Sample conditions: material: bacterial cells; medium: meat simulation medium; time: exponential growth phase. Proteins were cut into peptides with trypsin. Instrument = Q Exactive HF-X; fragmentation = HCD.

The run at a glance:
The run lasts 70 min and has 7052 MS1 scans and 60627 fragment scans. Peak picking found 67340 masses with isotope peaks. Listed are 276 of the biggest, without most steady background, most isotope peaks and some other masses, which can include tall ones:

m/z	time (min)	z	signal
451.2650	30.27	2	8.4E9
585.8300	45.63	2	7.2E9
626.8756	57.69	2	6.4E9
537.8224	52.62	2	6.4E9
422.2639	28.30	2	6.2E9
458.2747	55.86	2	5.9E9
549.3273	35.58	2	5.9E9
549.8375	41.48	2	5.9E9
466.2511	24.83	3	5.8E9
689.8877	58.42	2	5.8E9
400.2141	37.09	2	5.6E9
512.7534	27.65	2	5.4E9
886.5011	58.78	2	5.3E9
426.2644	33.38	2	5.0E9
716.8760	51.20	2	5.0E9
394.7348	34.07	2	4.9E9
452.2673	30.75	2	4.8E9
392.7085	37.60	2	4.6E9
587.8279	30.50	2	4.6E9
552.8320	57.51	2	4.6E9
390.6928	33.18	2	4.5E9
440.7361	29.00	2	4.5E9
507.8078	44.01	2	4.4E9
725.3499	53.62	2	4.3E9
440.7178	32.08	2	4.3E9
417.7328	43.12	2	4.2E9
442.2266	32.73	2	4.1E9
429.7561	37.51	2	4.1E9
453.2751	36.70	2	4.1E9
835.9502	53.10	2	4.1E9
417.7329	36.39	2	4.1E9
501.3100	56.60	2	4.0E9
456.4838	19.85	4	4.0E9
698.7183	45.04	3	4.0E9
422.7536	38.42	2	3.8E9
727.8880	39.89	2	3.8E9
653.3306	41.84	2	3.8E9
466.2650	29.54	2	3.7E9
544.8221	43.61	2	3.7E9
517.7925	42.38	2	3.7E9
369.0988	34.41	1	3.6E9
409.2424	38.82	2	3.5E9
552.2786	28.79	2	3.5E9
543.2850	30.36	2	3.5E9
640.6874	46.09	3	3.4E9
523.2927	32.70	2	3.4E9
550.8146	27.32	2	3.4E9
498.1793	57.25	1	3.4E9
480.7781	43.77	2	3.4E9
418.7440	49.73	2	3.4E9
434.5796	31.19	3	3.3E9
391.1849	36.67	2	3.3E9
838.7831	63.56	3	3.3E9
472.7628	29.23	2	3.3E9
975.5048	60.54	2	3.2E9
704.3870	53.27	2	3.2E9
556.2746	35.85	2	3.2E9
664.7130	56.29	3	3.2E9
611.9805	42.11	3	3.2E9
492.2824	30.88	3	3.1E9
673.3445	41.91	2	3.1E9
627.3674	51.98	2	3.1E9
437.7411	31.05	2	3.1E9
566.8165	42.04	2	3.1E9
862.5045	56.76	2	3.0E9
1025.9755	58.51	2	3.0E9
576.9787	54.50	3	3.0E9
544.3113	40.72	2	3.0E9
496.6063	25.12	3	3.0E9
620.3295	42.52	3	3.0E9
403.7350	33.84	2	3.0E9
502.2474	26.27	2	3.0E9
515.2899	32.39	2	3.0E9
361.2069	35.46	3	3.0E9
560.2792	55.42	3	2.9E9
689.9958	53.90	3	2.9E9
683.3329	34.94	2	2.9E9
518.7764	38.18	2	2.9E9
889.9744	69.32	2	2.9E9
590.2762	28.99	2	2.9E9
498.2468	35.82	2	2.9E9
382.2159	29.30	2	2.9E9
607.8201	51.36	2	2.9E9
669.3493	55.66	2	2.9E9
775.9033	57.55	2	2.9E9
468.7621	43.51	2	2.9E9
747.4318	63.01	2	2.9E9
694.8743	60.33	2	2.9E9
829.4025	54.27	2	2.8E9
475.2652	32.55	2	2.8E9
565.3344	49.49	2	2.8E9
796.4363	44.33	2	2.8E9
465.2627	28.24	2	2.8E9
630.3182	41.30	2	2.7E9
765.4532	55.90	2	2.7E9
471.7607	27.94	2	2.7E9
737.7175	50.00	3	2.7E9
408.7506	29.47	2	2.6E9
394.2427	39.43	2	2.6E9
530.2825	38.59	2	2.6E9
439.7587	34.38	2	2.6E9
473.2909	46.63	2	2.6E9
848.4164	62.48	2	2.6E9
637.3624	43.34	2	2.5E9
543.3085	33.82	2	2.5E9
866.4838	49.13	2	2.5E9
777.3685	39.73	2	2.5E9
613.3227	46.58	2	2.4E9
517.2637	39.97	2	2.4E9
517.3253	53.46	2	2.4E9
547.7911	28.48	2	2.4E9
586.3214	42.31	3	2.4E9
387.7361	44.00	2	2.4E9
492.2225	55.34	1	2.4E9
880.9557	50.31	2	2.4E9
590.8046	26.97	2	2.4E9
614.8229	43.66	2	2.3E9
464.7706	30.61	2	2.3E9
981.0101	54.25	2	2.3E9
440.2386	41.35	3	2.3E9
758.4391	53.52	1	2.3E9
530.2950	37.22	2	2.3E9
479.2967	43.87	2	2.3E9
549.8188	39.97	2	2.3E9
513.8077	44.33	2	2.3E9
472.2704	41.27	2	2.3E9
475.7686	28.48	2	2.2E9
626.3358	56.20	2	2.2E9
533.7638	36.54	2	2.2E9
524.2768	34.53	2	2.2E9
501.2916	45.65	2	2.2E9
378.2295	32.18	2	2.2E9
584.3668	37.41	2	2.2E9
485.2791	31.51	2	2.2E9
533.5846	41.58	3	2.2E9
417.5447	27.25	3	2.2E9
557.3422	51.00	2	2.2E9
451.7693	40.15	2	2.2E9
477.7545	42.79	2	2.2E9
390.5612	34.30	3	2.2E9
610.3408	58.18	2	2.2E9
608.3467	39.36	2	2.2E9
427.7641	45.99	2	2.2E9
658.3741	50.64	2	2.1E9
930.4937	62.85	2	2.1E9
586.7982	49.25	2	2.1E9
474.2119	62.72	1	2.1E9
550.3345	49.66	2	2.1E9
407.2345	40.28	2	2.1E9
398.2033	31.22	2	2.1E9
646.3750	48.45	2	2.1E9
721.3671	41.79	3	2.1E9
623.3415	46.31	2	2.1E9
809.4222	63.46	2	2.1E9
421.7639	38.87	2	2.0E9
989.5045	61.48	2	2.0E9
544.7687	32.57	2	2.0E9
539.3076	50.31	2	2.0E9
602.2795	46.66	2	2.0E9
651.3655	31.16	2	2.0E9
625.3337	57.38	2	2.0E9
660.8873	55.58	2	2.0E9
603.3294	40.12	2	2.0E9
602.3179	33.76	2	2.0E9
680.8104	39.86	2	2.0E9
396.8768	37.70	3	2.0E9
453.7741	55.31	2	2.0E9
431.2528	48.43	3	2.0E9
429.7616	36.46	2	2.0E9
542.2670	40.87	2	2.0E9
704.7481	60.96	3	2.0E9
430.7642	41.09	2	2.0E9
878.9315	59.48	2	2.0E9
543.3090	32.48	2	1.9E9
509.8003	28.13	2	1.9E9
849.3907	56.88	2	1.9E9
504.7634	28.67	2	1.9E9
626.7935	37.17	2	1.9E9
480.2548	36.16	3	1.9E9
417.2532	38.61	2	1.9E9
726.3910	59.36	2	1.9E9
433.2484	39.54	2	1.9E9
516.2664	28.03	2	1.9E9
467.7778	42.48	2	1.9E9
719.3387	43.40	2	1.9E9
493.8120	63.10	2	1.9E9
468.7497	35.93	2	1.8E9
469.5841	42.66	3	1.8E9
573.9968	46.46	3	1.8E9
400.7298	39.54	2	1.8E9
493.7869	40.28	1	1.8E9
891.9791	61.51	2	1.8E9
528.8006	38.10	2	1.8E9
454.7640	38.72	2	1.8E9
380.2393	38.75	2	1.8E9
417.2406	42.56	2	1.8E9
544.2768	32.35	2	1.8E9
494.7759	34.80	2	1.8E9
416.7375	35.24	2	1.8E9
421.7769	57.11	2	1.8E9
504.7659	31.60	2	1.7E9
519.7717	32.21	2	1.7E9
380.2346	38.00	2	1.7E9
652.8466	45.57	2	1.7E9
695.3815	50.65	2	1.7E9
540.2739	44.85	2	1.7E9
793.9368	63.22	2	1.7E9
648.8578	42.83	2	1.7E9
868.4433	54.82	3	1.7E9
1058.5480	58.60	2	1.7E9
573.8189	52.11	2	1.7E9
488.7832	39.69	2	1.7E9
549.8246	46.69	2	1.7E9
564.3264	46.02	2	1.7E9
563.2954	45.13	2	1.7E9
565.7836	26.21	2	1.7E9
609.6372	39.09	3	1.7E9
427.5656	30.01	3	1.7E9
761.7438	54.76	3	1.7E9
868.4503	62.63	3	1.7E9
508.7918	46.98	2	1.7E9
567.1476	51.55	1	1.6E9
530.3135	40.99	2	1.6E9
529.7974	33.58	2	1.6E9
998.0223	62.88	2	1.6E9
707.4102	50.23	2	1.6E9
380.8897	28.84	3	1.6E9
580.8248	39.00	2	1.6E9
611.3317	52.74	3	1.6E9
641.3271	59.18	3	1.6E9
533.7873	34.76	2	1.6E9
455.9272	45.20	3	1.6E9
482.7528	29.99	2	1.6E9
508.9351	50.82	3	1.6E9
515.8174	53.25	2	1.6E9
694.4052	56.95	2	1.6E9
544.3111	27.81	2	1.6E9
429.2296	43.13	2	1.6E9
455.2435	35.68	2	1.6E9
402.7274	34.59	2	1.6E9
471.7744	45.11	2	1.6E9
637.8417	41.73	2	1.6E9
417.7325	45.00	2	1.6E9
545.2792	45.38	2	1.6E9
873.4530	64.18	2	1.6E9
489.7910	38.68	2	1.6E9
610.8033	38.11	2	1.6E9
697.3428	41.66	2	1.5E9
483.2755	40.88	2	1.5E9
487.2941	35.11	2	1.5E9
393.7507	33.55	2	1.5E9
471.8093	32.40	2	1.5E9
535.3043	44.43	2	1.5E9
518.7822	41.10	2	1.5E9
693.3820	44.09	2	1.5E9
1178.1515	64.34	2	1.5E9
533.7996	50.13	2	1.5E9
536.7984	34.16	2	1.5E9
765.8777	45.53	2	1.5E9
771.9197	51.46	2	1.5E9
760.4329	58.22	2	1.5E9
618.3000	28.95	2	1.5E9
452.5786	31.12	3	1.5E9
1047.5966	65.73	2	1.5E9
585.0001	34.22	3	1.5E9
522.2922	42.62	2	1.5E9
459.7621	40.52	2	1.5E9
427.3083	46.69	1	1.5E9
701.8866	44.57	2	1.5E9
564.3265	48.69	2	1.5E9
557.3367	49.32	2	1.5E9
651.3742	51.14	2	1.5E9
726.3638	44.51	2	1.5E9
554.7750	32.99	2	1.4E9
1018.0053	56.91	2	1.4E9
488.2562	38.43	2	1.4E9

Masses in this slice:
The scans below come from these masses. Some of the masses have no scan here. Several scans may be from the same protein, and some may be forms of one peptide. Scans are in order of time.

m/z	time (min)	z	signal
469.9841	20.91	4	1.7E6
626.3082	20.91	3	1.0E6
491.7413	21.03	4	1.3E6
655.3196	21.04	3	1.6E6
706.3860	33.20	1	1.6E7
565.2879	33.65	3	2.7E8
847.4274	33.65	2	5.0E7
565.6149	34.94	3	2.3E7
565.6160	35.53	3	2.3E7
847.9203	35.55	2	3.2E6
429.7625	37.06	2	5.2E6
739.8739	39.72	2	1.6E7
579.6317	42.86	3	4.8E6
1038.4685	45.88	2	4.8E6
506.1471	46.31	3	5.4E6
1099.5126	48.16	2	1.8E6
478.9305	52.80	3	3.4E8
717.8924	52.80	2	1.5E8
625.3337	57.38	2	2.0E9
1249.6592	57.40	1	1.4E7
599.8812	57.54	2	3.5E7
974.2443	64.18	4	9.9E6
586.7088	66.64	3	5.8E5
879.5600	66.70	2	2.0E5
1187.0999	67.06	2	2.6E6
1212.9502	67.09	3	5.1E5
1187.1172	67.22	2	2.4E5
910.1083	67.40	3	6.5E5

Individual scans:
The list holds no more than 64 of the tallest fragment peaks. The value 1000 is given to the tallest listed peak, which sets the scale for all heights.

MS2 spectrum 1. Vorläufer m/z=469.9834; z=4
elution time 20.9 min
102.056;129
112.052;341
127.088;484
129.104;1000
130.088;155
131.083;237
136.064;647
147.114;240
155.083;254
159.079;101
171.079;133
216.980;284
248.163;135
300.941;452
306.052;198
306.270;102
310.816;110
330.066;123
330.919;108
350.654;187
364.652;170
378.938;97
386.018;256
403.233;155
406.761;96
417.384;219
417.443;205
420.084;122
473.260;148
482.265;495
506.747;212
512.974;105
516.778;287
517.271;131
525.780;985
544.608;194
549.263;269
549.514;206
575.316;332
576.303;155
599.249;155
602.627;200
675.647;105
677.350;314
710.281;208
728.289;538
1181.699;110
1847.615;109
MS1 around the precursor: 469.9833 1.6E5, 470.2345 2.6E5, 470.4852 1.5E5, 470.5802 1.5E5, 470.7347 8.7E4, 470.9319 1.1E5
Peptide candidates:
1. ASSHDTEVSGTKTEQATK (99%)
Assigned peaks: {"102.056": "imm E", "129.104": "y(1)-H2O", "130.088": "y(1)-NH3", "131.083": "a(2)", "147.114": "y(1)", "159.079": "b(2)", "248.163": "y(2)", "364.652": "b(7)(2+)", "403.233": "y(7)(2+)", "473.260": "y(9)-H2O(2+)", "482.265": "y(9)(2+)", "516.778": "y(10)-H2O(2+)", "517.271": "y(10)-NH3(2+)", "525.780": "y(10)(2+)", "544.608": "y(15)(3+)", "575.316": "y(11)(2+)", "576.303": "y(5)", "599.249": "b(6)", "602.627": "y(17)(3+)", "677.350": "y(6)", "710.281": "b(7)-H2O", "728.289": "b(7)"}

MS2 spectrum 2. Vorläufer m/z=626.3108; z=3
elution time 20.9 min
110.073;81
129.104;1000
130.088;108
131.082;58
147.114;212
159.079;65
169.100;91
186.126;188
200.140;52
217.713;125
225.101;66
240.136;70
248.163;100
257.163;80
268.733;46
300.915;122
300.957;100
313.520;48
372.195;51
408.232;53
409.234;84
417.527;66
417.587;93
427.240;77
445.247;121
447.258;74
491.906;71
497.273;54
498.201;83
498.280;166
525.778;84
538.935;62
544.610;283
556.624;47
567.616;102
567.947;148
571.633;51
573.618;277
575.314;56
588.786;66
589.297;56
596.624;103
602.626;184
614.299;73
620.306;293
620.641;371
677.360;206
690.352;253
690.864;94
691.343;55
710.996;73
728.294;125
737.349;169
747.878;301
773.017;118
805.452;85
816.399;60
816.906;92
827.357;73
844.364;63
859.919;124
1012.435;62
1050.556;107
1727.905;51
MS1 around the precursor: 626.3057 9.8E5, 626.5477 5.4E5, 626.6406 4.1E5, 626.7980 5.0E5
Same neutral mass as scan 1, at another charge and at about the same time. Recurring here: scan 1's b(7), y(1), y(2), y(6), y(10)(2+), y(11)(2+), y(15)(3+) and y(17)(3+).
Peptide candidates:
1. ASSHDTEVSGTKTEQATK (99%)
Assigned peaks: {"110.073": "imm H", "129.104": "y(1)-H2O", "130.088": "y(1)-NH3", "131.082": "a(2)", "147.114": "y(1)", "159.079": "b(2)", "248.163": "y(2)", "445.247": "y(8)-NH3(2+)", "447.258": "y(4)", "498.201": "b(5)", "525.778": "y(10)(2+)", "544.610": "y(15)(3+)", "573.618": "y(16)(3+)", "575.314": "y(11)(2+)", "602.626": "y(17)(3+)", "620.306": "parent-H2O(3+)", "620.641": "parent-NH3(3+)", "677.360": "y(6)", "690.352": "y(13)(2+)", "728.294": "b(7)", "747.878": "y(14)(2+)", "805.452": "y(7)", "816.399": "y(15)(2+)", "816.906": "y(15)(2+) M+1", "827.357": "b(8)", "859.919": "y(16)(2+)", "1050.556": "y(10)"}

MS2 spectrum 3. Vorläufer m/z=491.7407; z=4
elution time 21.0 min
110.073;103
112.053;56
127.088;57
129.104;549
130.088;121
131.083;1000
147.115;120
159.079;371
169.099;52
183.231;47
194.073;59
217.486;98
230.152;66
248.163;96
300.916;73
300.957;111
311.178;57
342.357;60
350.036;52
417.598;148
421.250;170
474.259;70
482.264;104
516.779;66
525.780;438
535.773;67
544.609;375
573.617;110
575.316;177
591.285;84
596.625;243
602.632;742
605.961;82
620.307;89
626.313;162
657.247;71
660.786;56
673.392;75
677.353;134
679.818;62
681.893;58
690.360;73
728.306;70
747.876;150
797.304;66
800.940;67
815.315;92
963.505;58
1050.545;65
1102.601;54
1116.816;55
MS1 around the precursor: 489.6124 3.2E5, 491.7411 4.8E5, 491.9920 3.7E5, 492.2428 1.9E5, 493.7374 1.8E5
Against scan 2, the neutral mass is about 87.02 Da heavier. The peaks in common include scan 2's y(10), y(10)(2+), y(11)(2+), y(13)(2+), y(14)(2+), y(15)(3+), y(16)(3+) and y(17)(3+). Moved by the same mass: that scan's b(7) to 815.315 (b(8) here).
Peptide candidates:
1. SASSHDTEVSGTKTEQATK (99%)
Assigned peaks: {"110.073": "imm H", "129.104": "y(1)-H2O", "130.088": "y(1)-NH3", "131.083": "a(2)", "147.115": "y(1)", "159.079": "b(2)", "230.152": "y(2)-H2O", "248.163": "y(2)", "482.264": "y(9)(2+)", "516.779": "y(10)-H2O(2+)", "525.780": "y(10)(2+)", "544.609": "y(15)(3+)", "573.617": "y(16)(3+)", "575.316": "y(11)(2+)", "602.632": "y(17)(3+)", "626.313": "y(18)(3+)", "677.353": "y(6)", "690.360": "y(13)(2+)", "747.876": "y(14)(2+)", "797.304": "b(8)-H2O", "815.315": "b(8)", "963.505": "y(9)", "1050.545": "y(10)"}

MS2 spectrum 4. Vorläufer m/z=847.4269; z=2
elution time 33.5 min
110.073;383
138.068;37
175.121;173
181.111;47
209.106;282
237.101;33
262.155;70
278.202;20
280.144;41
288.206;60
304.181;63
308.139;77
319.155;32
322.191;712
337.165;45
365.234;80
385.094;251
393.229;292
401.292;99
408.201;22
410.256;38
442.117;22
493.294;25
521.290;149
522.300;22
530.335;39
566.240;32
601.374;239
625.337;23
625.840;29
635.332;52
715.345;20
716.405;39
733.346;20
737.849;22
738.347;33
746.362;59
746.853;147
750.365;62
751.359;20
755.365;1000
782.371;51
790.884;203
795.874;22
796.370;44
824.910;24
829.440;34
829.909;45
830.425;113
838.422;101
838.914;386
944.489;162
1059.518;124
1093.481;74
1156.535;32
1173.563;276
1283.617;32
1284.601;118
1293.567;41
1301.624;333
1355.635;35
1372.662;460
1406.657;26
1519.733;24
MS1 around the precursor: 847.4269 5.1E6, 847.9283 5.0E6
Peptide candidates:
1. IAHAQNDNNDAELLR (99%)
Assigned peaks: {"110.073": "imm H", "175.121": "y(1)", "181.111": "int AH-CO", "209.106": "int AH", "280.144": "int AHA", "288.206": "y(2)", "304.181": "b(3)-H2O", "322.191": "b(3)", "337.165": "int HAQ", "365.234": "a(4)", "393.229": "b(4)", "401.292": "y(3)", "408.201": "int AHAQ", "493.294": "a(5)", "521.290": "b(5)", "530.335": "y(4)", "601.374": "y(5)", "635.332": "b(6)", "716.405": "y(6)", "746.362": "y(13)-H2O(2+)", "746.853": "y(13)-NH3(2+)", "750.365": "b(7)", "751.359": "b(14)-H2O(2+)", "755.365": "y(13)(2+)", "782.371": "y(14)-NH3(2+)", "790.884": "y(14)(2+)", "838.422": "parent-H2O(2+)", "838.914": "parent-NH3(2+)", "944.489": "y(8)", "1059.518": "y(9)", "1093.481": "b(10)", "1156.535": "y(10)-NH3", "1173.563": "y(10)", "1283.617": "y(11)-H2O", "1284.601": "y(11)-NH3", "1293.567": "b(12)", "1301.624": "y(11)", "1355.635": "y(12)-NH3", "1372.662": "y(12)", "1406.657": "b(13)", "1519.733": "b(14)"}

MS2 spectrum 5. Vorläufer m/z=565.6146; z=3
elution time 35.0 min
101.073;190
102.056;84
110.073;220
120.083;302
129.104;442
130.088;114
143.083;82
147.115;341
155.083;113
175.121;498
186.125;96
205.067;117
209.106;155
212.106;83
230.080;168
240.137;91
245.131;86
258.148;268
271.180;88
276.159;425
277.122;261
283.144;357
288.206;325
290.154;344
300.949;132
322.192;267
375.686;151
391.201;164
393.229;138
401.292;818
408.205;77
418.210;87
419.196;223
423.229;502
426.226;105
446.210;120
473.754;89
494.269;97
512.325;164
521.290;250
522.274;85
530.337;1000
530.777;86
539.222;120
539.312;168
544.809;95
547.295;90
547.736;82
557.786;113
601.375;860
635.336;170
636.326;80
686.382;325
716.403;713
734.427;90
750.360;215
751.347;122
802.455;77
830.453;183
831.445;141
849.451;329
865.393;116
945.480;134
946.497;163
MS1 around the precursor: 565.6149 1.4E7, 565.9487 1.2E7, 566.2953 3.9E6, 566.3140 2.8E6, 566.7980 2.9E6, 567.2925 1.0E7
Relative to scan 4, this peptide measures about 0.98 Da heavier. Recurring here: that scan's b(6), b(7), y(1), y(2), y(3), y(4), y(5) and y(6). Shifted by that mass: scan 4's y(8) to 945.480.
Peptide candidates:
1. IAHAQNDN(+0.98)NDAELLR (90%)
2. IAHAQNDNN(+0.98)DAELLR (5%)
Localization is not certain.
Assigned peaks, taking the likeliest candidate: {"101.073": "imm Q", "102.056": "imm E", "110.073": "imm H", "175.121": "y(1)", "209.106": "int AH", "230.080": "int ND", "271.180": "y(2)-NH3", "288.206": "y(2)", "322.192": "b(3)", "375.686": "b(7)(2+)", "393.229": "b(4)", "401.292": "y(3)", "408.205": "int AHAQ", "512.325": "y(4)-H2O", "521.290": "b(5)", "530.337": "y(4)", "539.222": "b(10)-NH3(2+)", "547.736": "b(10)(2+)", "601.375": "y(5)", "635.336": "b(6)", "716.403": "y(6)", "750.360": "b(7)", "830.453": "y(7)", "865.393": "b(8)", "945.480": "y(8)"}

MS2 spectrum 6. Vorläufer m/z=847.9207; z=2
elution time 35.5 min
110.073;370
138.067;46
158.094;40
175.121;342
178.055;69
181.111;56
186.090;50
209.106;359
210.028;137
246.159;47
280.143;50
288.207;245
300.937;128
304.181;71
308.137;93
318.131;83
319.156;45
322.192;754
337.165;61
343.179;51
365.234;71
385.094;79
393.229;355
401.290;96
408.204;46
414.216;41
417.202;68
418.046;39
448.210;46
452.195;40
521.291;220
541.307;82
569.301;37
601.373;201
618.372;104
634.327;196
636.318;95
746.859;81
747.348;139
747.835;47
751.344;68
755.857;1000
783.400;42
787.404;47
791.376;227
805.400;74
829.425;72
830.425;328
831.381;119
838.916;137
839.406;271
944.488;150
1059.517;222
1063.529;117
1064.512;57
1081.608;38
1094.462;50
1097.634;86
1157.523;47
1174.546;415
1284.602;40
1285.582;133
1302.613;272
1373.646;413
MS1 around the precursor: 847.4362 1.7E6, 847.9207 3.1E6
The same neutral mass as scan 5, in a different charge state. A modification may sit on another residue here, which would move the fragments between the two sites. Recurring here: scan 5's b(3), b(4), b(5), y(1), y(2), y(3) and y(5).
Peptide candidates:
1. IAHAQN(+0.98)DNNDAELLR (99%)
Assigned peaks: {"110.073": "imm H", "158.094": "y(1)-NH3", "175.121": "y(1)", "181.111": "int AH-CO", "209.106": "int AH", "280.143": "int AHA", "288.207": "y(2)", "304.181": "b(3)-H2O", "322.192": "b(3)", "337.165": "int HAQ", "365.234": "a(4)", "393.229": "b(4)", "401.290": "y(3)", "408.204": "int AHAQ", "452.195": "int HAQN(+0.98)", "521.291": "b(5)", "601.373": "y(5)", "636.318": "b(6)", "746.859": "y(13)-H2O(2+)", "747.348": "y(13)-NH3(2+)", "751.344": "b(7)", "755.857": "y(13)(2+)", "791.376": "y(14)(2+)", "838.916": "parent-H2O(2+)", "839.406": "parent-NH3(2+)", "944.488": "y(8)", "1059.517": "y(9)", "1094.462": "b(10)", "1157.523": "y(10)-NH3", "1174.546": "y(10)", "1284.602": "y(11)-H2O", "1285.582": "y(11)-NH3", "1302.613": "y(11)", "1373.646": "y(12)"}

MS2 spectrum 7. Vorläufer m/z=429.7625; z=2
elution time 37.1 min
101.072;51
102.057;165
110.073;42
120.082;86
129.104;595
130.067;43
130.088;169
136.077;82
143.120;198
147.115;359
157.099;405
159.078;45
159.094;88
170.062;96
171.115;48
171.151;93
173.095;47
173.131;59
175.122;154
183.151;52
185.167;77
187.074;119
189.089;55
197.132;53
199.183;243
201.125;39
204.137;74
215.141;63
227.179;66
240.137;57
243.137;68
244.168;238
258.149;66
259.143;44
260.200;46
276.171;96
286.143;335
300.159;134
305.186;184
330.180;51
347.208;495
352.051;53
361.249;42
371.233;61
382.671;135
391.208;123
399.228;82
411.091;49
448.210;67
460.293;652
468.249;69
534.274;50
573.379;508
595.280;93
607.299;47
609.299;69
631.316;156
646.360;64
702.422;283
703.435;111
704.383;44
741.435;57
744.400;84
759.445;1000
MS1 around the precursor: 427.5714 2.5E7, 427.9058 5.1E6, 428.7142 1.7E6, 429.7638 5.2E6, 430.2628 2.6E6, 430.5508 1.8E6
Peptide candidates:
1. VGELIATR (99%)
Assigned peaks: {"102.057": "imm E", "129.104": "a(2)", "157.099": "b(2)", "159.078": "int GE-CO", "173.095": "int AT", "175.122": "y(1)", "187.074": "int GE", "199.183": "int LI-CO", "215.141": "int EL-CO", "227.179": "int LI", "243.137": "int EL", "258.149": "a(3)", "259.143": "y(2)-NH3", "276.171": "y(2)", "286.143": "b(3)", "300.159": "int GEL", "330.180": "y(3)-NH3", "347.208": "y(3)", "371.233": "a(4)", "399.228": "b(4)", "460.293": "y(4)", "573.379": "y(5)", "702.422": "y(6)", "741.435": "y(7)-H2O", "759.445": "y(7)"}

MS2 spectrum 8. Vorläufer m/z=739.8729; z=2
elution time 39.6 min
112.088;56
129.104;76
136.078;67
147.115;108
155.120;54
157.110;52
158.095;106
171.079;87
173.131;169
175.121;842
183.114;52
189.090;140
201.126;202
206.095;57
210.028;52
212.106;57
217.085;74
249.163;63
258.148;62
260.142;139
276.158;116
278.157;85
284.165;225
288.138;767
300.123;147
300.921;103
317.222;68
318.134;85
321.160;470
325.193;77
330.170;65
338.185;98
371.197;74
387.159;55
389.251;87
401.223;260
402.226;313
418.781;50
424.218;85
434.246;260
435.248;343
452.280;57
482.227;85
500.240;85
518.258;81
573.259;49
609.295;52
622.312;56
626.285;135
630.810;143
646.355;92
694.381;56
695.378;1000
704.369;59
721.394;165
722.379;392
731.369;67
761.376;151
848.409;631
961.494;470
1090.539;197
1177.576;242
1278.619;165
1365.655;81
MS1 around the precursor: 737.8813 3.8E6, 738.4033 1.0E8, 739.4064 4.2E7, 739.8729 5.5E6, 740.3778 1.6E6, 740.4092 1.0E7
Peptide candidates:
1. LSTSELSDQEIEK (99%)
Assigned peaks: {"129.104": "y(1)-H2O", "147.115": "y(1)", "173.131": "a(2)", "183.114": "b(2)-H2O", "201.126": "b(2)", "258.148": "y(2)-H2O", "276.158": "y(2)", "284.165": "b(3)-H2O", "300.123": "int TSE-H2O", "318.134": "int TSE", "330.170": "int SEL", "371.197": "b(4)-H2O", "500.240": "b(5)-H2O", "630.810": "y(11)-H2O(2+)", "761.376": "y(6)", "848.409": "y(7)", "961.494": "y(8)", "1090.539": "y(9)", "1177.576": "y(10)", "1278.619": "y(11)", "1365.655": "y(12)"}

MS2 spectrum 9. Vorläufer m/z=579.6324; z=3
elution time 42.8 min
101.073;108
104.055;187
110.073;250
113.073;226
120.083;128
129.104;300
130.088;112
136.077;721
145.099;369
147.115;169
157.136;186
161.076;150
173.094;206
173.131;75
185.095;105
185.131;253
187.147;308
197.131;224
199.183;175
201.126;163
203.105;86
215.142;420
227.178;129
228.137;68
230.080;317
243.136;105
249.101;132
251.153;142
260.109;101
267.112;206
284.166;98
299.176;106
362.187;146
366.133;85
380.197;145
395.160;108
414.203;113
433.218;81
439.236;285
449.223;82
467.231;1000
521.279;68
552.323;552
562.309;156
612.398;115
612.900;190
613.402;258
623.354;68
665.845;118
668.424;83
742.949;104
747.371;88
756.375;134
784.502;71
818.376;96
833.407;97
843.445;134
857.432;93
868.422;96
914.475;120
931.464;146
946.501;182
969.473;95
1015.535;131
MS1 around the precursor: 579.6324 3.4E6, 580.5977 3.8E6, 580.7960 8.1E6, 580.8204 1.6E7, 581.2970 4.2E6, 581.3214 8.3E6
Peptide candidates:
1. EIYSDITAGYYANKK with an M+1 precursor (95%)
Assigned peaks: {"129.104": "y(1)-H2O", "130.088": "y(1)-NH3", "136.077": "imm Y", "147.115": "y(1)", "215.142": "a(2)", "243.136": "b(2)", "449.223": "y(8)-NH3(2+)", "623.354": "y(5)", "665.845": "y(12)(2+)", "747.371": "y(13)(2+)", "843.445": "y(7)", "914.475": "y(8)", "1015.535": "y(9)"}

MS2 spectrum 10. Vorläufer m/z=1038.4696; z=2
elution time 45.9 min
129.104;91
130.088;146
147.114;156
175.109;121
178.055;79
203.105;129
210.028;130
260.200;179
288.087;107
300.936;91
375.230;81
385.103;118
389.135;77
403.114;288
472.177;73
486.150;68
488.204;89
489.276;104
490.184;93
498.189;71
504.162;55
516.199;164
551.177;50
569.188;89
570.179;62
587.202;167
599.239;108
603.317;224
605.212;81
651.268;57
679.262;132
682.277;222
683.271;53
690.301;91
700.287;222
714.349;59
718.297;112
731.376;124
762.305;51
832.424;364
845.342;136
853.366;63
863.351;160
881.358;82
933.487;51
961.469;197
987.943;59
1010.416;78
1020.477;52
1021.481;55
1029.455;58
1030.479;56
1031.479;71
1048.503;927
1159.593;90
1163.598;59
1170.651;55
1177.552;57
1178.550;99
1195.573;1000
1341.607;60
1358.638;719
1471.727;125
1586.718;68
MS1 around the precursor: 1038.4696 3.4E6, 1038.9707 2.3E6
Peptide candidates:
1. TTN(+0.98)GDDLYFSETQNNDLK (95%)
Assigned peaks: {"129.104": "y(1)-H2O", "130.088": "y(1)-NH3", "147.114": "y(1)", "175.109": "a(2)", "203.105": "b(2)", "260.200": "y(2)", "288.087": "int N(+0.98)GD", "375.230": "y(3)", "389.135": "int TN(+0.98)GD", "403.114": "int N(+0.98)GDD", "472.177": "b(5)-H2O", "489.276": "y(4)", "490.184": "b(5)", "587.202": "b(6)-H2O", "603.317": "y(5)", "605.212": "b(6)", "690.301": "a(7)", "700.287": "b(7)-H2O", "714.349": "y(6)-NH3", "718.297": "b(7)", "731.376": "y(6)", "832.424": "y(7)", "853.366": "a(8)", "863.351": "b(8)-H2O", "881.358": "b(8)", "961.469": "y(8)", "987.943": "y(17)(2+)", "1010.416": "b(9)-H2O", "1029.455": "parent-H2O(2+)", "1031.479": "y(9)-NH3", "1048.503": "y(9)", "1177.552": "y(10)-H2O", "1178.550": "y(10)-NH3", "1195.573": "y(10)", "1341.607": "y(11)-NH3", "1358.638": "y(11)", "1471.727": "y(12)"}

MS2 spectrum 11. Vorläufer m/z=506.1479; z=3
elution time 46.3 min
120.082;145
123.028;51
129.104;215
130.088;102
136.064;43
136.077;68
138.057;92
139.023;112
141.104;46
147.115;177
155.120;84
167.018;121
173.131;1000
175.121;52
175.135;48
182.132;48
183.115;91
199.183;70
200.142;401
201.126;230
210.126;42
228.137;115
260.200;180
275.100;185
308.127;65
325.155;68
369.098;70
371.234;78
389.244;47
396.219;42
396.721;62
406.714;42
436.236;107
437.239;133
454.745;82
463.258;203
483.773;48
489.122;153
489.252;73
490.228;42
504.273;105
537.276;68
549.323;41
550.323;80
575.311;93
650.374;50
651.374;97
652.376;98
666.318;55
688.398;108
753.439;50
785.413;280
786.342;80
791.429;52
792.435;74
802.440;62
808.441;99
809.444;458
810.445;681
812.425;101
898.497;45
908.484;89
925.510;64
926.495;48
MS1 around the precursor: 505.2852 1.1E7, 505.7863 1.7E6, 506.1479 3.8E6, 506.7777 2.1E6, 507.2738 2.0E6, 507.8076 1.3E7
Peptide candidates: no peptide assigned

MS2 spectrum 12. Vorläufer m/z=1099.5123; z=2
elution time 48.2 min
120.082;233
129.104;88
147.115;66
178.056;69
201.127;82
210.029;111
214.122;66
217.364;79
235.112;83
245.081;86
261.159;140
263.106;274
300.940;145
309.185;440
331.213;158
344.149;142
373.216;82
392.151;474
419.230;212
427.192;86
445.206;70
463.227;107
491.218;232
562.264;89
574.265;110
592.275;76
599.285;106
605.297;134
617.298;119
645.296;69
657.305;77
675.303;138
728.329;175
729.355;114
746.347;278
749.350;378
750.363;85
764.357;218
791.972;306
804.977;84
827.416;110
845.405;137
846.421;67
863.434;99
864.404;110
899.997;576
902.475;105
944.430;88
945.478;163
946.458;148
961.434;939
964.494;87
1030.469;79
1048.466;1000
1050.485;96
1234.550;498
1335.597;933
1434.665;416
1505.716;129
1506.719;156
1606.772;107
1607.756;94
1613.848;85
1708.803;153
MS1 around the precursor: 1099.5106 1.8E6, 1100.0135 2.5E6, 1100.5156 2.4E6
Peptide candidates:
1. FDEVTTAVTWSPDGSGESANK (99%)
Assigned peaks: {"120.082": "imm F", "129.104": "y(1)-H2O", "147.115": "y(1)", "201.127": "int VT", "235.112": "a(2)", "245.081": "int DE", "261.159": "y(2)", "263.106": "b(2)", "344.149": "int DEV", "373.216": "int VTTA", "392.151": "b(3)", "419.230": "y(4)", "463.227": "a(4)", "491.218": "b(4)", "592.275": "b(5)", "605.297": "y(6)", "675.303": "b(6)-H2O", "746.347": "b(7)-H2O", "749.350": "y(8)", "764.357": "b(7)", "863.434": "b(8)", "946.458": "b(9)-H2O", "961.434": "y(10)", "1048.466": "y(11)", "1234.550": "y(12)", "1335.597": "y(13)", "1434.665": "y(14)", "1505.716": "y(15)", "1506.719": "y(15) M+1"}

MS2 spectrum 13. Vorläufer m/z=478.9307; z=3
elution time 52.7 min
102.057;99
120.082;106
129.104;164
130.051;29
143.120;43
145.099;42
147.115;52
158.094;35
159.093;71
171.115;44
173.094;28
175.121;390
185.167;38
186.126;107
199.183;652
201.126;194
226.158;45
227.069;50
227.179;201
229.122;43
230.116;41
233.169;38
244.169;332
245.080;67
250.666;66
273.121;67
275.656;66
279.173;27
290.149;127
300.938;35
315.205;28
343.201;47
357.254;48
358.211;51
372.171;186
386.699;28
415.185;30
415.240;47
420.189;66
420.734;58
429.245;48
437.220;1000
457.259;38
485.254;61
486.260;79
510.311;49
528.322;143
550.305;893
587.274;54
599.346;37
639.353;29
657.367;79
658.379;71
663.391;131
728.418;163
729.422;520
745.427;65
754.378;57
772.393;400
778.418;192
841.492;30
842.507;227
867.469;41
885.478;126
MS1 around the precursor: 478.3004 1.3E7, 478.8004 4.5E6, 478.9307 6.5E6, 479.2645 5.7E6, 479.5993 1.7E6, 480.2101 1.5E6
Peptide candidates:
1. GKTAGLEDIIFDR (98%)
Assigned peaks: {"102.057": "imm E", "120.082": "imm F", "143.120": "int GL-CO", "145.099": "int TA-CO", "158.094": "y(1)-NH3", "171.115": "int GL", "173.094": "int TA", "175.121": "y(1)", "186.126": "b(2)", "199.183": "int II-CO", "201.126": "int DI-CO", "227.069": "int ED-H2O", "227.179": "int II", "229.122": "int DI", "230.116": "int TAG", "245.080": "int ED", "273.121": "y(2)-NH3", "275.656": "y(4)(2+)", "290.149": "y(2)", "343.201": "int TAGL", "358.211": "b(4)", "386.699": "b(8)(2+)", "415.185": "int GLED", "420.189": "y(3)-NH3", "437.220": "y(3)", "510.311": "b(6)-H2O", "528.322": "b(6)", "550.305": "y(4)", "639.353": "b(7)-H2O", "657.367": "b(7)", "663.391": "y(5)", "754.378": "b(8)-H2O", "772.393": "b(8)", "778.418": "y(6)", "867.469": "b(9)-H2O", "885.478": "b(9)"}

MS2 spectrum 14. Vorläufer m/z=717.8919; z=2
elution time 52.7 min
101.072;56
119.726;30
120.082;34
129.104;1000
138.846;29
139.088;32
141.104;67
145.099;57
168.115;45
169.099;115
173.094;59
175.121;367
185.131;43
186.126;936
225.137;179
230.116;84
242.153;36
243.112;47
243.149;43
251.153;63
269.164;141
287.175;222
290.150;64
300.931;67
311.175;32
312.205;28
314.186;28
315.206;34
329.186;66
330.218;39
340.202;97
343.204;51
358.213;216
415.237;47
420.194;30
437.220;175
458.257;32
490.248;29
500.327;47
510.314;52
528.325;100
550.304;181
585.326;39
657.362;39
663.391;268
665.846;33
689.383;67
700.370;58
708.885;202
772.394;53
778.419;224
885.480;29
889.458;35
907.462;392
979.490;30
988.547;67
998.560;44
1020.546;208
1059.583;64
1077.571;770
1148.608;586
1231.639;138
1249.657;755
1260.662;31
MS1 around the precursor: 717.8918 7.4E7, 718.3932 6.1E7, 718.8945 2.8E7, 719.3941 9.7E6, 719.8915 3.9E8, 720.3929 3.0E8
The same neutral mass as scan 13, at another charge and at about the same time. Shared peaks include that scan's b(8), b(9), y(1), y(2), y(3), y(4), y(5) and y(6).
Peptide candidates:
1. GKTAGLEDIIFDR (99%)
Assigned peaks: {"120.082": "imm F", "145.099": "int TA-CO", "168.115": "b(2)-H2O", "169.099": "b(2)-NH3", "173.094": "int TA", "175.121": "y(1)", "186.126": "b(2)", "230.116": "int TAG", "242.153": "int AGL", "269.164": "b(3)-H2O", "287.175": "b(3)", "290.150": "y(2)", "329.186": "b(7)(2+)", "330.218": "a(4)", "340.202": "b(4)-H2O", "343.204": "int TAGL", "358.213": "b(4)", "415.237": "b(5)", "420.194": "y(3)-NH3", "437.220": "y(3)", "500.327": "a(6)", "510.314": "b(6)-H2O", "528.325": "b(6)", "550.304": "y(4)", "657.362": "b(7)", "663.391": "y(5)", "689.383": "y(12)(2+)", "708.885": "parent-H2O(2+)", "772.394": "b(8)", "778.419": "y(6)", "885.480": "b(9)", "889.458": "y(7)-H2O", "907.462": "y(7)", "998.560": "b(10)", "1020.546": "y(8)", "1077.571": "y(9)", "1148.608": "y(10)", "1231.639": "y(11)-H2O", "1249.657": "y(11)", "1260.662": "b(12)"}

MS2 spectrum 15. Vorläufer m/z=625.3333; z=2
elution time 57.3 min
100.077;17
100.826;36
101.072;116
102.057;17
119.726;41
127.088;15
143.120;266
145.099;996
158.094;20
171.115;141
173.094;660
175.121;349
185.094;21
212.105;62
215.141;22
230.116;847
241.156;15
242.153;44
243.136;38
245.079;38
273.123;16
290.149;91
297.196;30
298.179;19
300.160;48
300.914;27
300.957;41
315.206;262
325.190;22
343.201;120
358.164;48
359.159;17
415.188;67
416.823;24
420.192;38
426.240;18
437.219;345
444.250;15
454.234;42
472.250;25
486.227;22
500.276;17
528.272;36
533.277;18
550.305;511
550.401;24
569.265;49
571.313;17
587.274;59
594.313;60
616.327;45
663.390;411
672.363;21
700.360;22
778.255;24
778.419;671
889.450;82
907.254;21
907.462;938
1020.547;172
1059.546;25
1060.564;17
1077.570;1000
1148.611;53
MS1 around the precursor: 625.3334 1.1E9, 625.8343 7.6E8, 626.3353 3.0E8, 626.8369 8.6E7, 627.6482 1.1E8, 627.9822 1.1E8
Relative to scan 14, the neutral mass is about 185.12 Da lighter. Shared peaks include that scan's y(3), y(4), y(5), y(6), y(7), y(8), y(9) and y(10). Shifted by that mass: scan 14's b(4) to 173.094 (b(2) here), b(5) to 230.116 (b(3) here), b(6) to 343.201 (b(4) here), b(7) to 472.250 (b(5) here), b(8) to 587.274 (b(6) here).
Peptide candidates:
1. TAGLEDIIFDR (99%)
Assigned peaks: {"102.057": "imm E", "143.120": "int GL-CO", "145.099": "a(2)", "158.094": "y(1)-NH3", "171.115": "int GL", "173.094": "b(2)", "175.121": "y(1)", "212.105": "b(3)-H2O", "215.141": "int LE-CO", "230.116": "b(3)", "242.153": "int AGL", "243.136": "int LE", "245.079": "int ED", "273.123": "y(2)-NH3", "290.149": "y(2)", "300.160": "int GLE", "315.206": "a(4)", "325.190": "b(4)-H2O", "343.201": "b(4)", "358.164": "int LED", "415.188": "int GLED", "420.192": "y(3)-NH3", "437.219": "y(3)", "444.250": "a(5)", "454.234": "y(7)(2+)", "472.250": "b(5)", "533.277": "y(4)-NH3", "550.305": "y(4)", "569.265": "b(6)-H2O", "587.274": "b(6)", "616.327": "parent-H2O(2+)", "663.390": "y(5)", "672.363": "a(7)", "700.360": "b(7)", "778.419": "y(6)", "889.450": "y(7)-H2O", "907.462": "y(7)", "1020.547": "y(8)", "1077.570": "y(9)", "1148.611": "y(10)"}

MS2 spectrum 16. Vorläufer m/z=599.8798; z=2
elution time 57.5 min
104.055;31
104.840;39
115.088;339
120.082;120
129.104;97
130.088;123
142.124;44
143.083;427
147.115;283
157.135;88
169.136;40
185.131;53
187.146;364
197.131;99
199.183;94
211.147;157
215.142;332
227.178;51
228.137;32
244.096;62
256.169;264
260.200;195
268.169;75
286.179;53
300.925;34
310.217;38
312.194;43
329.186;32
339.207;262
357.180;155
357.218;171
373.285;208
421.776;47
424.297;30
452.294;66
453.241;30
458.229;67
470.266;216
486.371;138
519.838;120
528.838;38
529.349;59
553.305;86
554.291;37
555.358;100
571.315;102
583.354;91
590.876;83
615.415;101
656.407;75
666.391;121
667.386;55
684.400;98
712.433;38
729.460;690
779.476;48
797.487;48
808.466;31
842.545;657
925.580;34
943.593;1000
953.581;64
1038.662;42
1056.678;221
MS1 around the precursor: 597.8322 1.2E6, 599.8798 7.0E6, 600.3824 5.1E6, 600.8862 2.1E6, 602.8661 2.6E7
Peptide candidates:
1. AALTINELLIK (99%)
Assigned peaks: {"115.088": "a(2)", "129.104": "y(1)-H2O", "130.088": "y(1)-NH3", "143.083": "b(2)", "147.115": "y(1)", "157.135": "int AL-CO", "185.131": "int AL", "187.146": "int LT-CO", "197.131": "int LT-H2O", "199.183": "int LL-CO", "215.142": "int LT", "227.178": "int LL", "228.137": "int IN", "244.096": "int NE", "256.169": "b(3)", "260.200": "y(2)", "268.169": "int ALT-H2O", "286.179": "int ALT", "329.186": "int TIN", "339.207": "b(4)-H2O", "357.180": "int INE", "357.218": "b(4)", "373.285": "y(3)", "421.776": "y(7)(2+)", "452.294": "b(5)-H2O", "458.229": "int TINE", "470.266": "int INEL", "486.371": "y(4)", "519.838": "y(9)-H2O(2+)", "528.838": "y(9)(2+)", "555.358": "y(10)-H2O(2+)", "590.876": "parent-H2O(2+)", "615.415": "y(5)", "712.433": "y(6)-NH3", "729.460": "y(6)", "808.466": "b(8)-H2O", "842.545": "y(7)", "925.580": "y(8)-H2O", "943.593": "y(8)", "1038.662": "y(9)-H2O", "1056.678": "y(9)"}

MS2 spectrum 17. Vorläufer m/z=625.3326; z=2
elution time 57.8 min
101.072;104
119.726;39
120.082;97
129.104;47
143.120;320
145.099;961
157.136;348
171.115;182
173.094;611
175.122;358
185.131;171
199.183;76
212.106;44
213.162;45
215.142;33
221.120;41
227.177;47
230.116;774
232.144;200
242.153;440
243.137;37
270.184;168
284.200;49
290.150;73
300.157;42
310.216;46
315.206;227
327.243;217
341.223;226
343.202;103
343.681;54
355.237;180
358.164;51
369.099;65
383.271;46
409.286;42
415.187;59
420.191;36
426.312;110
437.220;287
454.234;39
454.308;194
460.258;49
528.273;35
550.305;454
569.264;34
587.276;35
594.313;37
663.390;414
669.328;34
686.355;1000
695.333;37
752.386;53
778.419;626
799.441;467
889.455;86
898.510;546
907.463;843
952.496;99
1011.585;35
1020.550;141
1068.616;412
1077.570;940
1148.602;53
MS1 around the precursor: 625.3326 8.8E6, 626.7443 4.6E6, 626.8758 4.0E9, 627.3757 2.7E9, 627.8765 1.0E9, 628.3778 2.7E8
Same precursor as scan 15. Recurring here: scan 15's y(4), y(5), y(6), y(7), y(7)(2+), y(8), y(9) and y(10).
Peptide candidates:
1. TAGLEDIIFDR (99%)
Assigned peaks: {"120.082": "imm F", "143.120": "int GL-CO", "145.099": "a(2)", "171.115": "int GL", "173.094": "b(2)", "175.122": "y(1)", "199.183": "int II-CO", "212.106": "b(3)-H2O", "215.142": "int LE-CO", "227.177": "int II", "230.116": "b(3)", "242.153": "int AGL", "243.137": "int LE", "290.150": "y(2)", "300.157": "int GLE", "315.206": "a(4)", "343.202": "b(4)", "358.164": "int LED", "415.187": "int GLED", "420.191": "y(3)-NH3", "437.220": "y(3)", "454.234": "y(7)(2+)", "550.305": "y(4)", "569.264": "b(6)-H2O", "587.276": "b(6)", "663.390": "y(5)", "778.419": "y(6)", "889.455": "y(7)-H2O", "907.463": "y(7)", "1020.550": "y(8)", "1077.570": "y(9)", "1148.602": "y(10)"}

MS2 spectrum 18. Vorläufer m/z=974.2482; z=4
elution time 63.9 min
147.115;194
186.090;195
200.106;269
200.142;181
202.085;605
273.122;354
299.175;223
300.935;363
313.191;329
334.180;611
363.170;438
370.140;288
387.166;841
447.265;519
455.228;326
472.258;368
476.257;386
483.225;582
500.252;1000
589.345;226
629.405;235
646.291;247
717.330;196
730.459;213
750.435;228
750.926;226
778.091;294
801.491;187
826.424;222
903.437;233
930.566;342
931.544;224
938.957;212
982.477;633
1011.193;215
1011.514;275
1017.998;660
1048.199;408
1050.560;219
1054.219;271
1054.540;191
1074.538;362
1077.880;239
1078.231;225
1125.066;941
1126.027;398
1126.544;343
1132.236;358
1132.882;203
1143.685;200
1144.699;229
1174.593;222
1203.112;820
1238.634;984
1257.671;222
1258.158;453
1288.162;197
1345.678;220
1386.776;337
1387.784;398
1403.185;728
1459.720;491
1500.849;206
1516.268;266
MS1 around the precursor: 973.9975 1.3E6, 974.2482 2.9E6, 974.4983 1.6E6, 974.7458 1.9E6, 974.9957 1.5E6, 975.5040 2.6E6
Peptide candidates:
1. SNANIYAQLIDDVAGVTLASASSHDTEVSGTKTEQATK with an M+1 precursor (98%)
Assigned peaks: {"147.115": "y(1)", "186.090": "int NA", "200.106": "int AQ", "202.085": "b(2)", "273.122": "b(3)", "299.175": "int ANI", "313.191": "int AQL", "363.170": "int YAQ", "370.140": "b(4)-NH3", "387.166": "b(4)", "447.265": "y(4)", "472.258": "a(5)", "476.257": "int IYAQ", "483.225": "b(5)-NH3", "500.252": "b(5)", "646.291": "b(6)-NH3", "717.330": "b(7)-NH3", "903.437": "y(17)(2+)", "938.957": "y(18)(2+)", "982.477": "y(19)(2+)", "1011.193": "y(30)(3+)", "1017.998": "y(20)(2+)", "1050.560": "y(10)", "1074.538": "y(21)(2+)", "1125.066": "y(22)(2+)", "1174.593": "y(23)(2+)", "1203.112": "y(24)(2+)", "1238.634": "y(25)(2+)", "1288.162": "y(26)(2+)", "1345.678": "y(27)(2+)", "1403.185": "y(28)(2+)", "1459.720": "y(29)(2+)", "1516.268": "y(30)(2+)"}

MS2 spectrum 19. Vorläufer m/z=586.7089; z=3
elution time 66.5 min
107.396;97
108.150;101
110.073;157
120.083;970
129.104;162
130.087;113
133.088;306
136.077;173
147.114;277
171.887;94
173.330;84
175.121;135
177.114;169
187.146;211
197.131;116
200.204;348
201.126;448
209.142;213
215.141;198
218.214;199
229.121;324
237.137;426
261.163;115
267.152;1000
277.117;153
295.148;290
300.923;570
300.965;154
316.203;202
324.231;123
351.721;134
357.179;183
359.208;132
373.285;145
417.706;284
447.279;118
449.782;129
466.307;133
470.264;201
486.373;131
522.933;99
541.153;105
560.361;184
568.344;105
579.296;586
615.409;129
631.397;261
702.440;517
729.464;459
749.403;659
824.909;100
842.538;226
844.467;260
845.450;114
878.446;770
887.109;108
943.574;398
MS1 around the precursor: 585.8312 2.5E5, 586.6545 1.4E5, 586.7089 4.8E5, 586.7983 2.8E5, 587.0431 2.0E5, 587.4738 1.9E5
Compared with scan 16, the neutral mass is about 559.36 Da heavier. Shared peaks include that scan's y(1), y(3), y(4), y(5), y(6), y(7) and y(8). Shifted by that mass: that scan's b(2) to 702.440 (b(7) here).
Peptide candidates:
1. HVPLLAALTINELLIK (99%)
Assigned peaks: {"110.073": "imm H", "129.104": "y(1)-H2O", "130.087": "y(1)-NH3", "147.114": "y(1)", "187.146": "y(3)(2+)", "209.142": "a(2)", "237.137": "b(2)", "316.203": "b(6)(2+)", "324.231": "int PLL", "351.721": "b(7)(2+)", "357.179": "int INE", "373.285": "y(3)", "447.279": "b(4)", "449.782": "b(9)-H2O(2+)", "466.307": "int PLLAA", "470.264": "int INEL", "486.373": "y(4)", "560.361": "b(5)", "615.409": "y(5)", "631.397": "b(6)", "702.440": "b(7)", "729.464": "y(6)", "842.538": "y(7)", "943.574": "y(8)"}
Probable second peptide in the scan: FFEGLGYSPR, charge 2, m/z 586.80; its peaks: y(1) 175.121, b(2) 295.148, y(3) 359.208, y(5) 579.296, y(7) 749.403, y(8) 878.446

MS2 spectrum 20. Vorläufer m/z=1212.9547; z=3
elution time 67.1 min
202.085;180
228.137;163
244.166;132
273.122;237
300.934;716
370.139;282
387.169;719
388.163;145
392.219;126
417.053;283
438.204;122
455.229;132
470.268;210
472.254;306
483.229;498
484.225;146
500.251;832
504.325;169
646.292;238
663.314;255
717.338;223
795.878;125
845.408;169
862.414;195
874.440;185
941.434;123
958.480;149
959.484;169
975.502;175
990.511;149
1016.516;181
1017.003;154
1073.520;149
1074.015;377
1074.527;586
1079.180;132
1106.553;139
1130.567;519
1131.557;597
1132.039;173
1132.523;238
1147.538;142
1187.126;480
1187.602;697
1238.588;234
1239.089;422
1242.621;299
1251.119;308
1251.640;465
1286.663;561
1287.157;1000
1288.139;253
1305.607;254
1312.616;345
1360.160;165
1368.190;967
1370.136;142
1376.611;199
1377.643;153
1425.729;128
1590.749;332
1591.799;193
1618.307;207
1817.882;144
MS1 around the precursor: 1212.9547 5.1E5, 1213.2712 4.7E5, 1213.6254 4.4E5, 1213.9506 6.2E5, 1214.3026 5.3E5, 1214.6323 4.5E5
Peptide candidates:
1. VFRSNANIYAQLIDDVAGVTLASASSHDTEVSGTK (75%)
Assigned peaks: {"228.137": "int VAG", "273.122": "int SNA", "392.219": "y(4)", "795.878": "y(16)(2+)", "845.408": "y(17)(2+)", "1016.516": "y(21)(2+)", "1074.015": "y(22)(2+)", "1130.567": "y(23)(2+)", "1147.538": "y(11)", "1242.621": "y(25)-NH3(2+)", "1251.119": "y(25)(2+)", "1286.663": "y(26)(2+)", "1287.157": "y(26)(2+) M+1", "1305.607": "y(13)", "1368.190": "y(27)(2+)", "1376.611": "y(14)", "1590.749": "y(16)", "1817.882": "y(19)"}

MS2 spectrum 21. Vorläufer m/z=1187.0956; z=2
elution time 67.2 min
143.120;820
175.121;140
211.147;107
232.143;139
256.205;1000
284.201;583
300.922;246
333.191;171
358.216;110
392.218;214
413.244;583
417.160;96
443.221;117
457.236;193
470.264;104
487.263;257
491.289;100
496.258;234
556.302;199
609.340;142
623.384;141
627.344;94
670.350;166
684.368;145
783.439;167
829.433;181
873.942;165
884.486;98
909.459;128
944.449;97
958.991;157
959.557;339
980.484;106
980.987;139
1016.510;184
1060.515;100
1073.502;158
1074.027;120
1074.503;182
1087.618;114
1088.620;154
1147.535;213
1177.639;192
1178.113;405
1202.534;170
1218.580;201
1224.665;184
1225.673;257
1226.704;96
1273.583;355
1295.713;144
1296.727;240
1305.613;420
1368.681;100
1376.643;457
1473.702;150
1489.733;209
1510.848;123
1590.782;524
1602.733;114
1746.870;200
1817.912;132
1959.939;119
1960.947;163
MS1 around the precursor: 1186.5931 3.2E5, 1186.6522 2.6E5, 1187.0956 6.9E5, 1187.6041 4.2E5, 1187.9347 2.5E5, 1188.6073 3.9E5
Peptide candidates:
1. LIDDVAGVTLASASSHDTEVSGTK (90%)
Assigned peaks: {"392.218": "y(4)", "443.221": "int IDDV", "457.236": "b(4)", "491.289": "y(5)", "556.302": "b(5)", "609.340": "b(6)-H2O", "627.344": "b(6)", "684.368": "b(7)", "783.439": "b(8)", "873.942": "y(18)(2+)", "884.486": "b(9)", "909.459": "y(19)(2+)", "958.991": "y(20)(2+)", "1016.510": "y(21)(2+)", "1060.515": "y(10)", "1074.027": "y(22)(2+)", "1147.535": "y(11)", "1178.113": "parent-H2O(2+)", "1218.580": "y(12)", "1295.713": "b(14)-H2O", "1305.613": "y(13)", "1376.643": "y(14)", "1489.733": "y(15)", "1590.782": "y(16)", "1746.870": "y(18)", "1817.912": "y(19)"}

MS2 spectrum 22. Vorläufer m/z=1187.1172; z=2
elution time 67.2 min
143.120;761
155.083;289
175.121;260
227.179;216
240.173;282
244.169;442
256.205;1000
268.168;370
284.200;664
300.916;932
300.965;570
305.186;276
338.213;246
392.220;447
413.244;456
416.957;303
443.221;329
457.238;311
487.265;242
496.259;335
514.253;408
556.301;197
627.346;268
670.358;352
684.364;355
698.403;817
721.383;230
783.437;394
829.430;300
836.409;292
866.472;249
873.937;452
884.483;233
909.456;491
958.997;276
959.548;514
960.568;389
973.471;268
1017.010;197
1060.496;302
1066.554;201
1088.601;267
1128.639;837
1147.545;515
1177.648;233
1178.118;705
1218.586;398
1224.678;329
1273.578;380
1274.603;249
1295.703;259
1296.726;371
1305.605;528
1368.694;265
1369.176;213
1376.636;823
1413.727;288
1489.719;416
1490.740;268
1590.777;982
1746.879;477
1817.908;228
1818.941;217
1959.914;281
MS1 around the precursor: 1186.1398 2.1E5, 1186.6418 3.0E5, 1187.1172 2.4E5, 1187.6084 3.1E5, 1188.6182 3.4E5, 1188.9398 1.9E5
The same precursor as scan 21 and at about the same time. Recurring here: scan 21's y(14), y(15), y(16), y(18), y(18)(2+), y(19), y(19)(2+) and y(20)(2+).
Peptide candidates:
1. LIDDVAGVTLASASSHDTEVSGTK (90%)
Assigned peaks: {"227.179": "b(2)", "305.186": "y(3)", "392.220": "y(4)", "443.221": "int IDDV", "457.238": "b(4)", "556.301": "b(5)", "627.346": "b(6)", "684.364": "b(7)", "721.383": "y(7)", "783.437": "b(8)", "836.409": "y(8)", "866.472": "b(9)-H2O", "873.937": "y(18)(2+)", "884.483": "b(9)", "909.456": "y(19)(2+)", "958.997": "y(20)(2+)", "973.471": "y(9)", "1060.496": "y(10)", "1147.545": "y(11)", "1178.118": "parent-H2O(2+)", "1218.586": "y(12)", "1295.703": "b(14)-H2O", "1305.605": "y(13)", "1376.636": "y(14)", "1489.719": "y(15)", "1590.777": "y(16)", "1746.879": "y(18)", "1817.908": "y(19)"}

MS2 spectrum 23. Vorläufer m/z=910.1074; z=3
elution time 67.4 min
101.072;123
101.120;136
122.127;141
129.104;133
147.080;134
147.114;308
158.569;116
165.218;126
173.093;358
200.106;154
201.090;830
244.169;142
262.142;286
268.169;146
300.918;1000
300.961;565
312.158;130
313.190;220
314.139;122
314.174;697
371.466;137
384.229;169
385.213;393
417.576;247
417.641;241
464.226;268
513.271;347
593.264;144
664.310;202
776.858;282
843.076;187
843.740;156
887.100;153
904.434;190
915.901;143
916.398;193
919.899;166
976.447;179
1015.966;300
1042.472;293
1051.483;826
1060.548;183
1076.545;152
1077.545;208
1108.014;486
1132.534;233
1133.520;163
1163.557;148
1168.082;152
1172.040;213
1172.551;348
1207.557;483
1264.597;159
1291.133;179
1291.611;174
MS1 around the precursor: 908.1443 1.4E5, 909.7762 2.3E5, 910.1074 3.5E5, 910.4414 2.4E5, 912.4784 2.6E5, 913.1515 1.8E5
Peptide candidates: unidentified

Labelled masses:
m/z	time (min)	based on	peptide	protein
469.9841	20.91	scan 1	ASSHDTEVSGTKTEQATK	rplR
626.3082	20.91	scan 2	ASSHDTEVSGTKTEQATK	rplR
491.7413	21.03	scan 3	SASSHDTEVSGTKTEQATK	rplR
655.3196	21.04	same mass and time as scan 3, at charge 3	SASSHDTEVSGTKTEQATK	rplR
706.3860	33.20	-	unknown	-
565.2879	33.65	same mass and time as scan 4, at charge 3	IAHAQNDNNDAELLR	atpC
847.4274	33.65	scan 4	IAHAQNDNNDAELLR	atpC
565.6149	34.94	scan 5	IAHAQNDN(+0.98)NDAELLR (site uncertain)	atpC
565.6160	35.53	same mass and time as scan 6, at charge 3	IAHAQN(+0.98)DNNDAELLR	atpC
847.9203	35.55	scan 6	IAHAQN(+0.98)DNNDAELLR	atpC
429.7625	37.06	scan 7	VGELIATR	rplR
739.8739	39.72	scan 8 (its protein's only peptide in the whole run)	LSTSELSDQEIEK	MmcQ/YjbR family DNA-binding protein (A0ABS7V241) (rests on one peptide)
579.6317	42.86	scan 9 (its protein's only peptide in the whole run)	EIYSDITAGYYANKK with an M+1 precursor	MmcQ/YjbR family DNA-binding protein (A0ABS7V241) (rests on one peptide)
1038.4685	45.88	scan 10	TTN(+0.98)GDDLYFSETQNNDLK	DUF4767 domain-containing protein (A0ABS7V2B5)
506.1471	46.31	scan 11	unknown	-
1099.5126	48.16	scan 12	FDEVTTAVTWSPDGSGESANK	DUF4767 domain-containing protein (A0ABS7V2B5)
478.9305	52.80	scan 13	GKTAGLEDIIFDR	rplR
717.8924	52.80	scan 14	GKTAGLEDIIFDR	rplR
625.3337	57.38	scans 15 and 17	TAGLEDIIFDR	rplR
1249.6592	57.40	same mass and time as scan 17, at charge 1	TAGLEDIIFDR	rplR
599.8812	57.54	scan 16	AALTINELLIK	atpC
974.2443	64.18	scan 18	SNANIYAQLIDDVAGVTLASASSHDTEVSGTKTEQATK with an M+1 precursor	rplR
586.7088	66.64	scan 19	HVPLLAALTINELLIK	atpC
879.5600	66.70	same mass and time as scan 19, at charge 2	HVPLLAALTINELLIK	atpC
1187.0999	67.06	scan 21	LIDDVAGVTLASASSHDTEVSGTK	rplR
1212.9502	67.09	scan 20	VFRSNANIYAQLIDDVAGVTLASASSHDTEVSGTK (uncertain)	rplR, if the peptide is right
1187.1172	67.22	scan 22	LIDDVAGVTLASASSHDTEVSGTK	rplR
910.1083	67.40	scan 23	unknown	-

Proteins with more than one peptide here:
- Scans 1, 2, 3, 7, 13, 14, 15, 17, 18, 21 and 22: 7 peptides of Large ribosomal subunit protein uL18 (rplR, A0AB35FZT6). These scans cover residues 36-94 of its 117 residues. Scan 20 may belong here too.
- Scans 4, 5, 6, 16 and 19: 3 peptides of ATP synthase epsilon chain (atpC, A0AB35FWC8). These scans cover residues 48-63 and 114-128 of its 149 residues.
- Scans 8 and 9: 2 peptides of MmcQ/YjbR family DNA-binding protein (KIJ07_01625, A0ABS7V241). These scans cover residues 70-84 and 91-103 of its 128 residues.
- Scans 10 and 12: 2 peptides of DUF4767 domain-containing protein (KIJ07_03375, A0ABS7V2B5). These scans cover residues 142-162 and 197-214 of its 223 residues.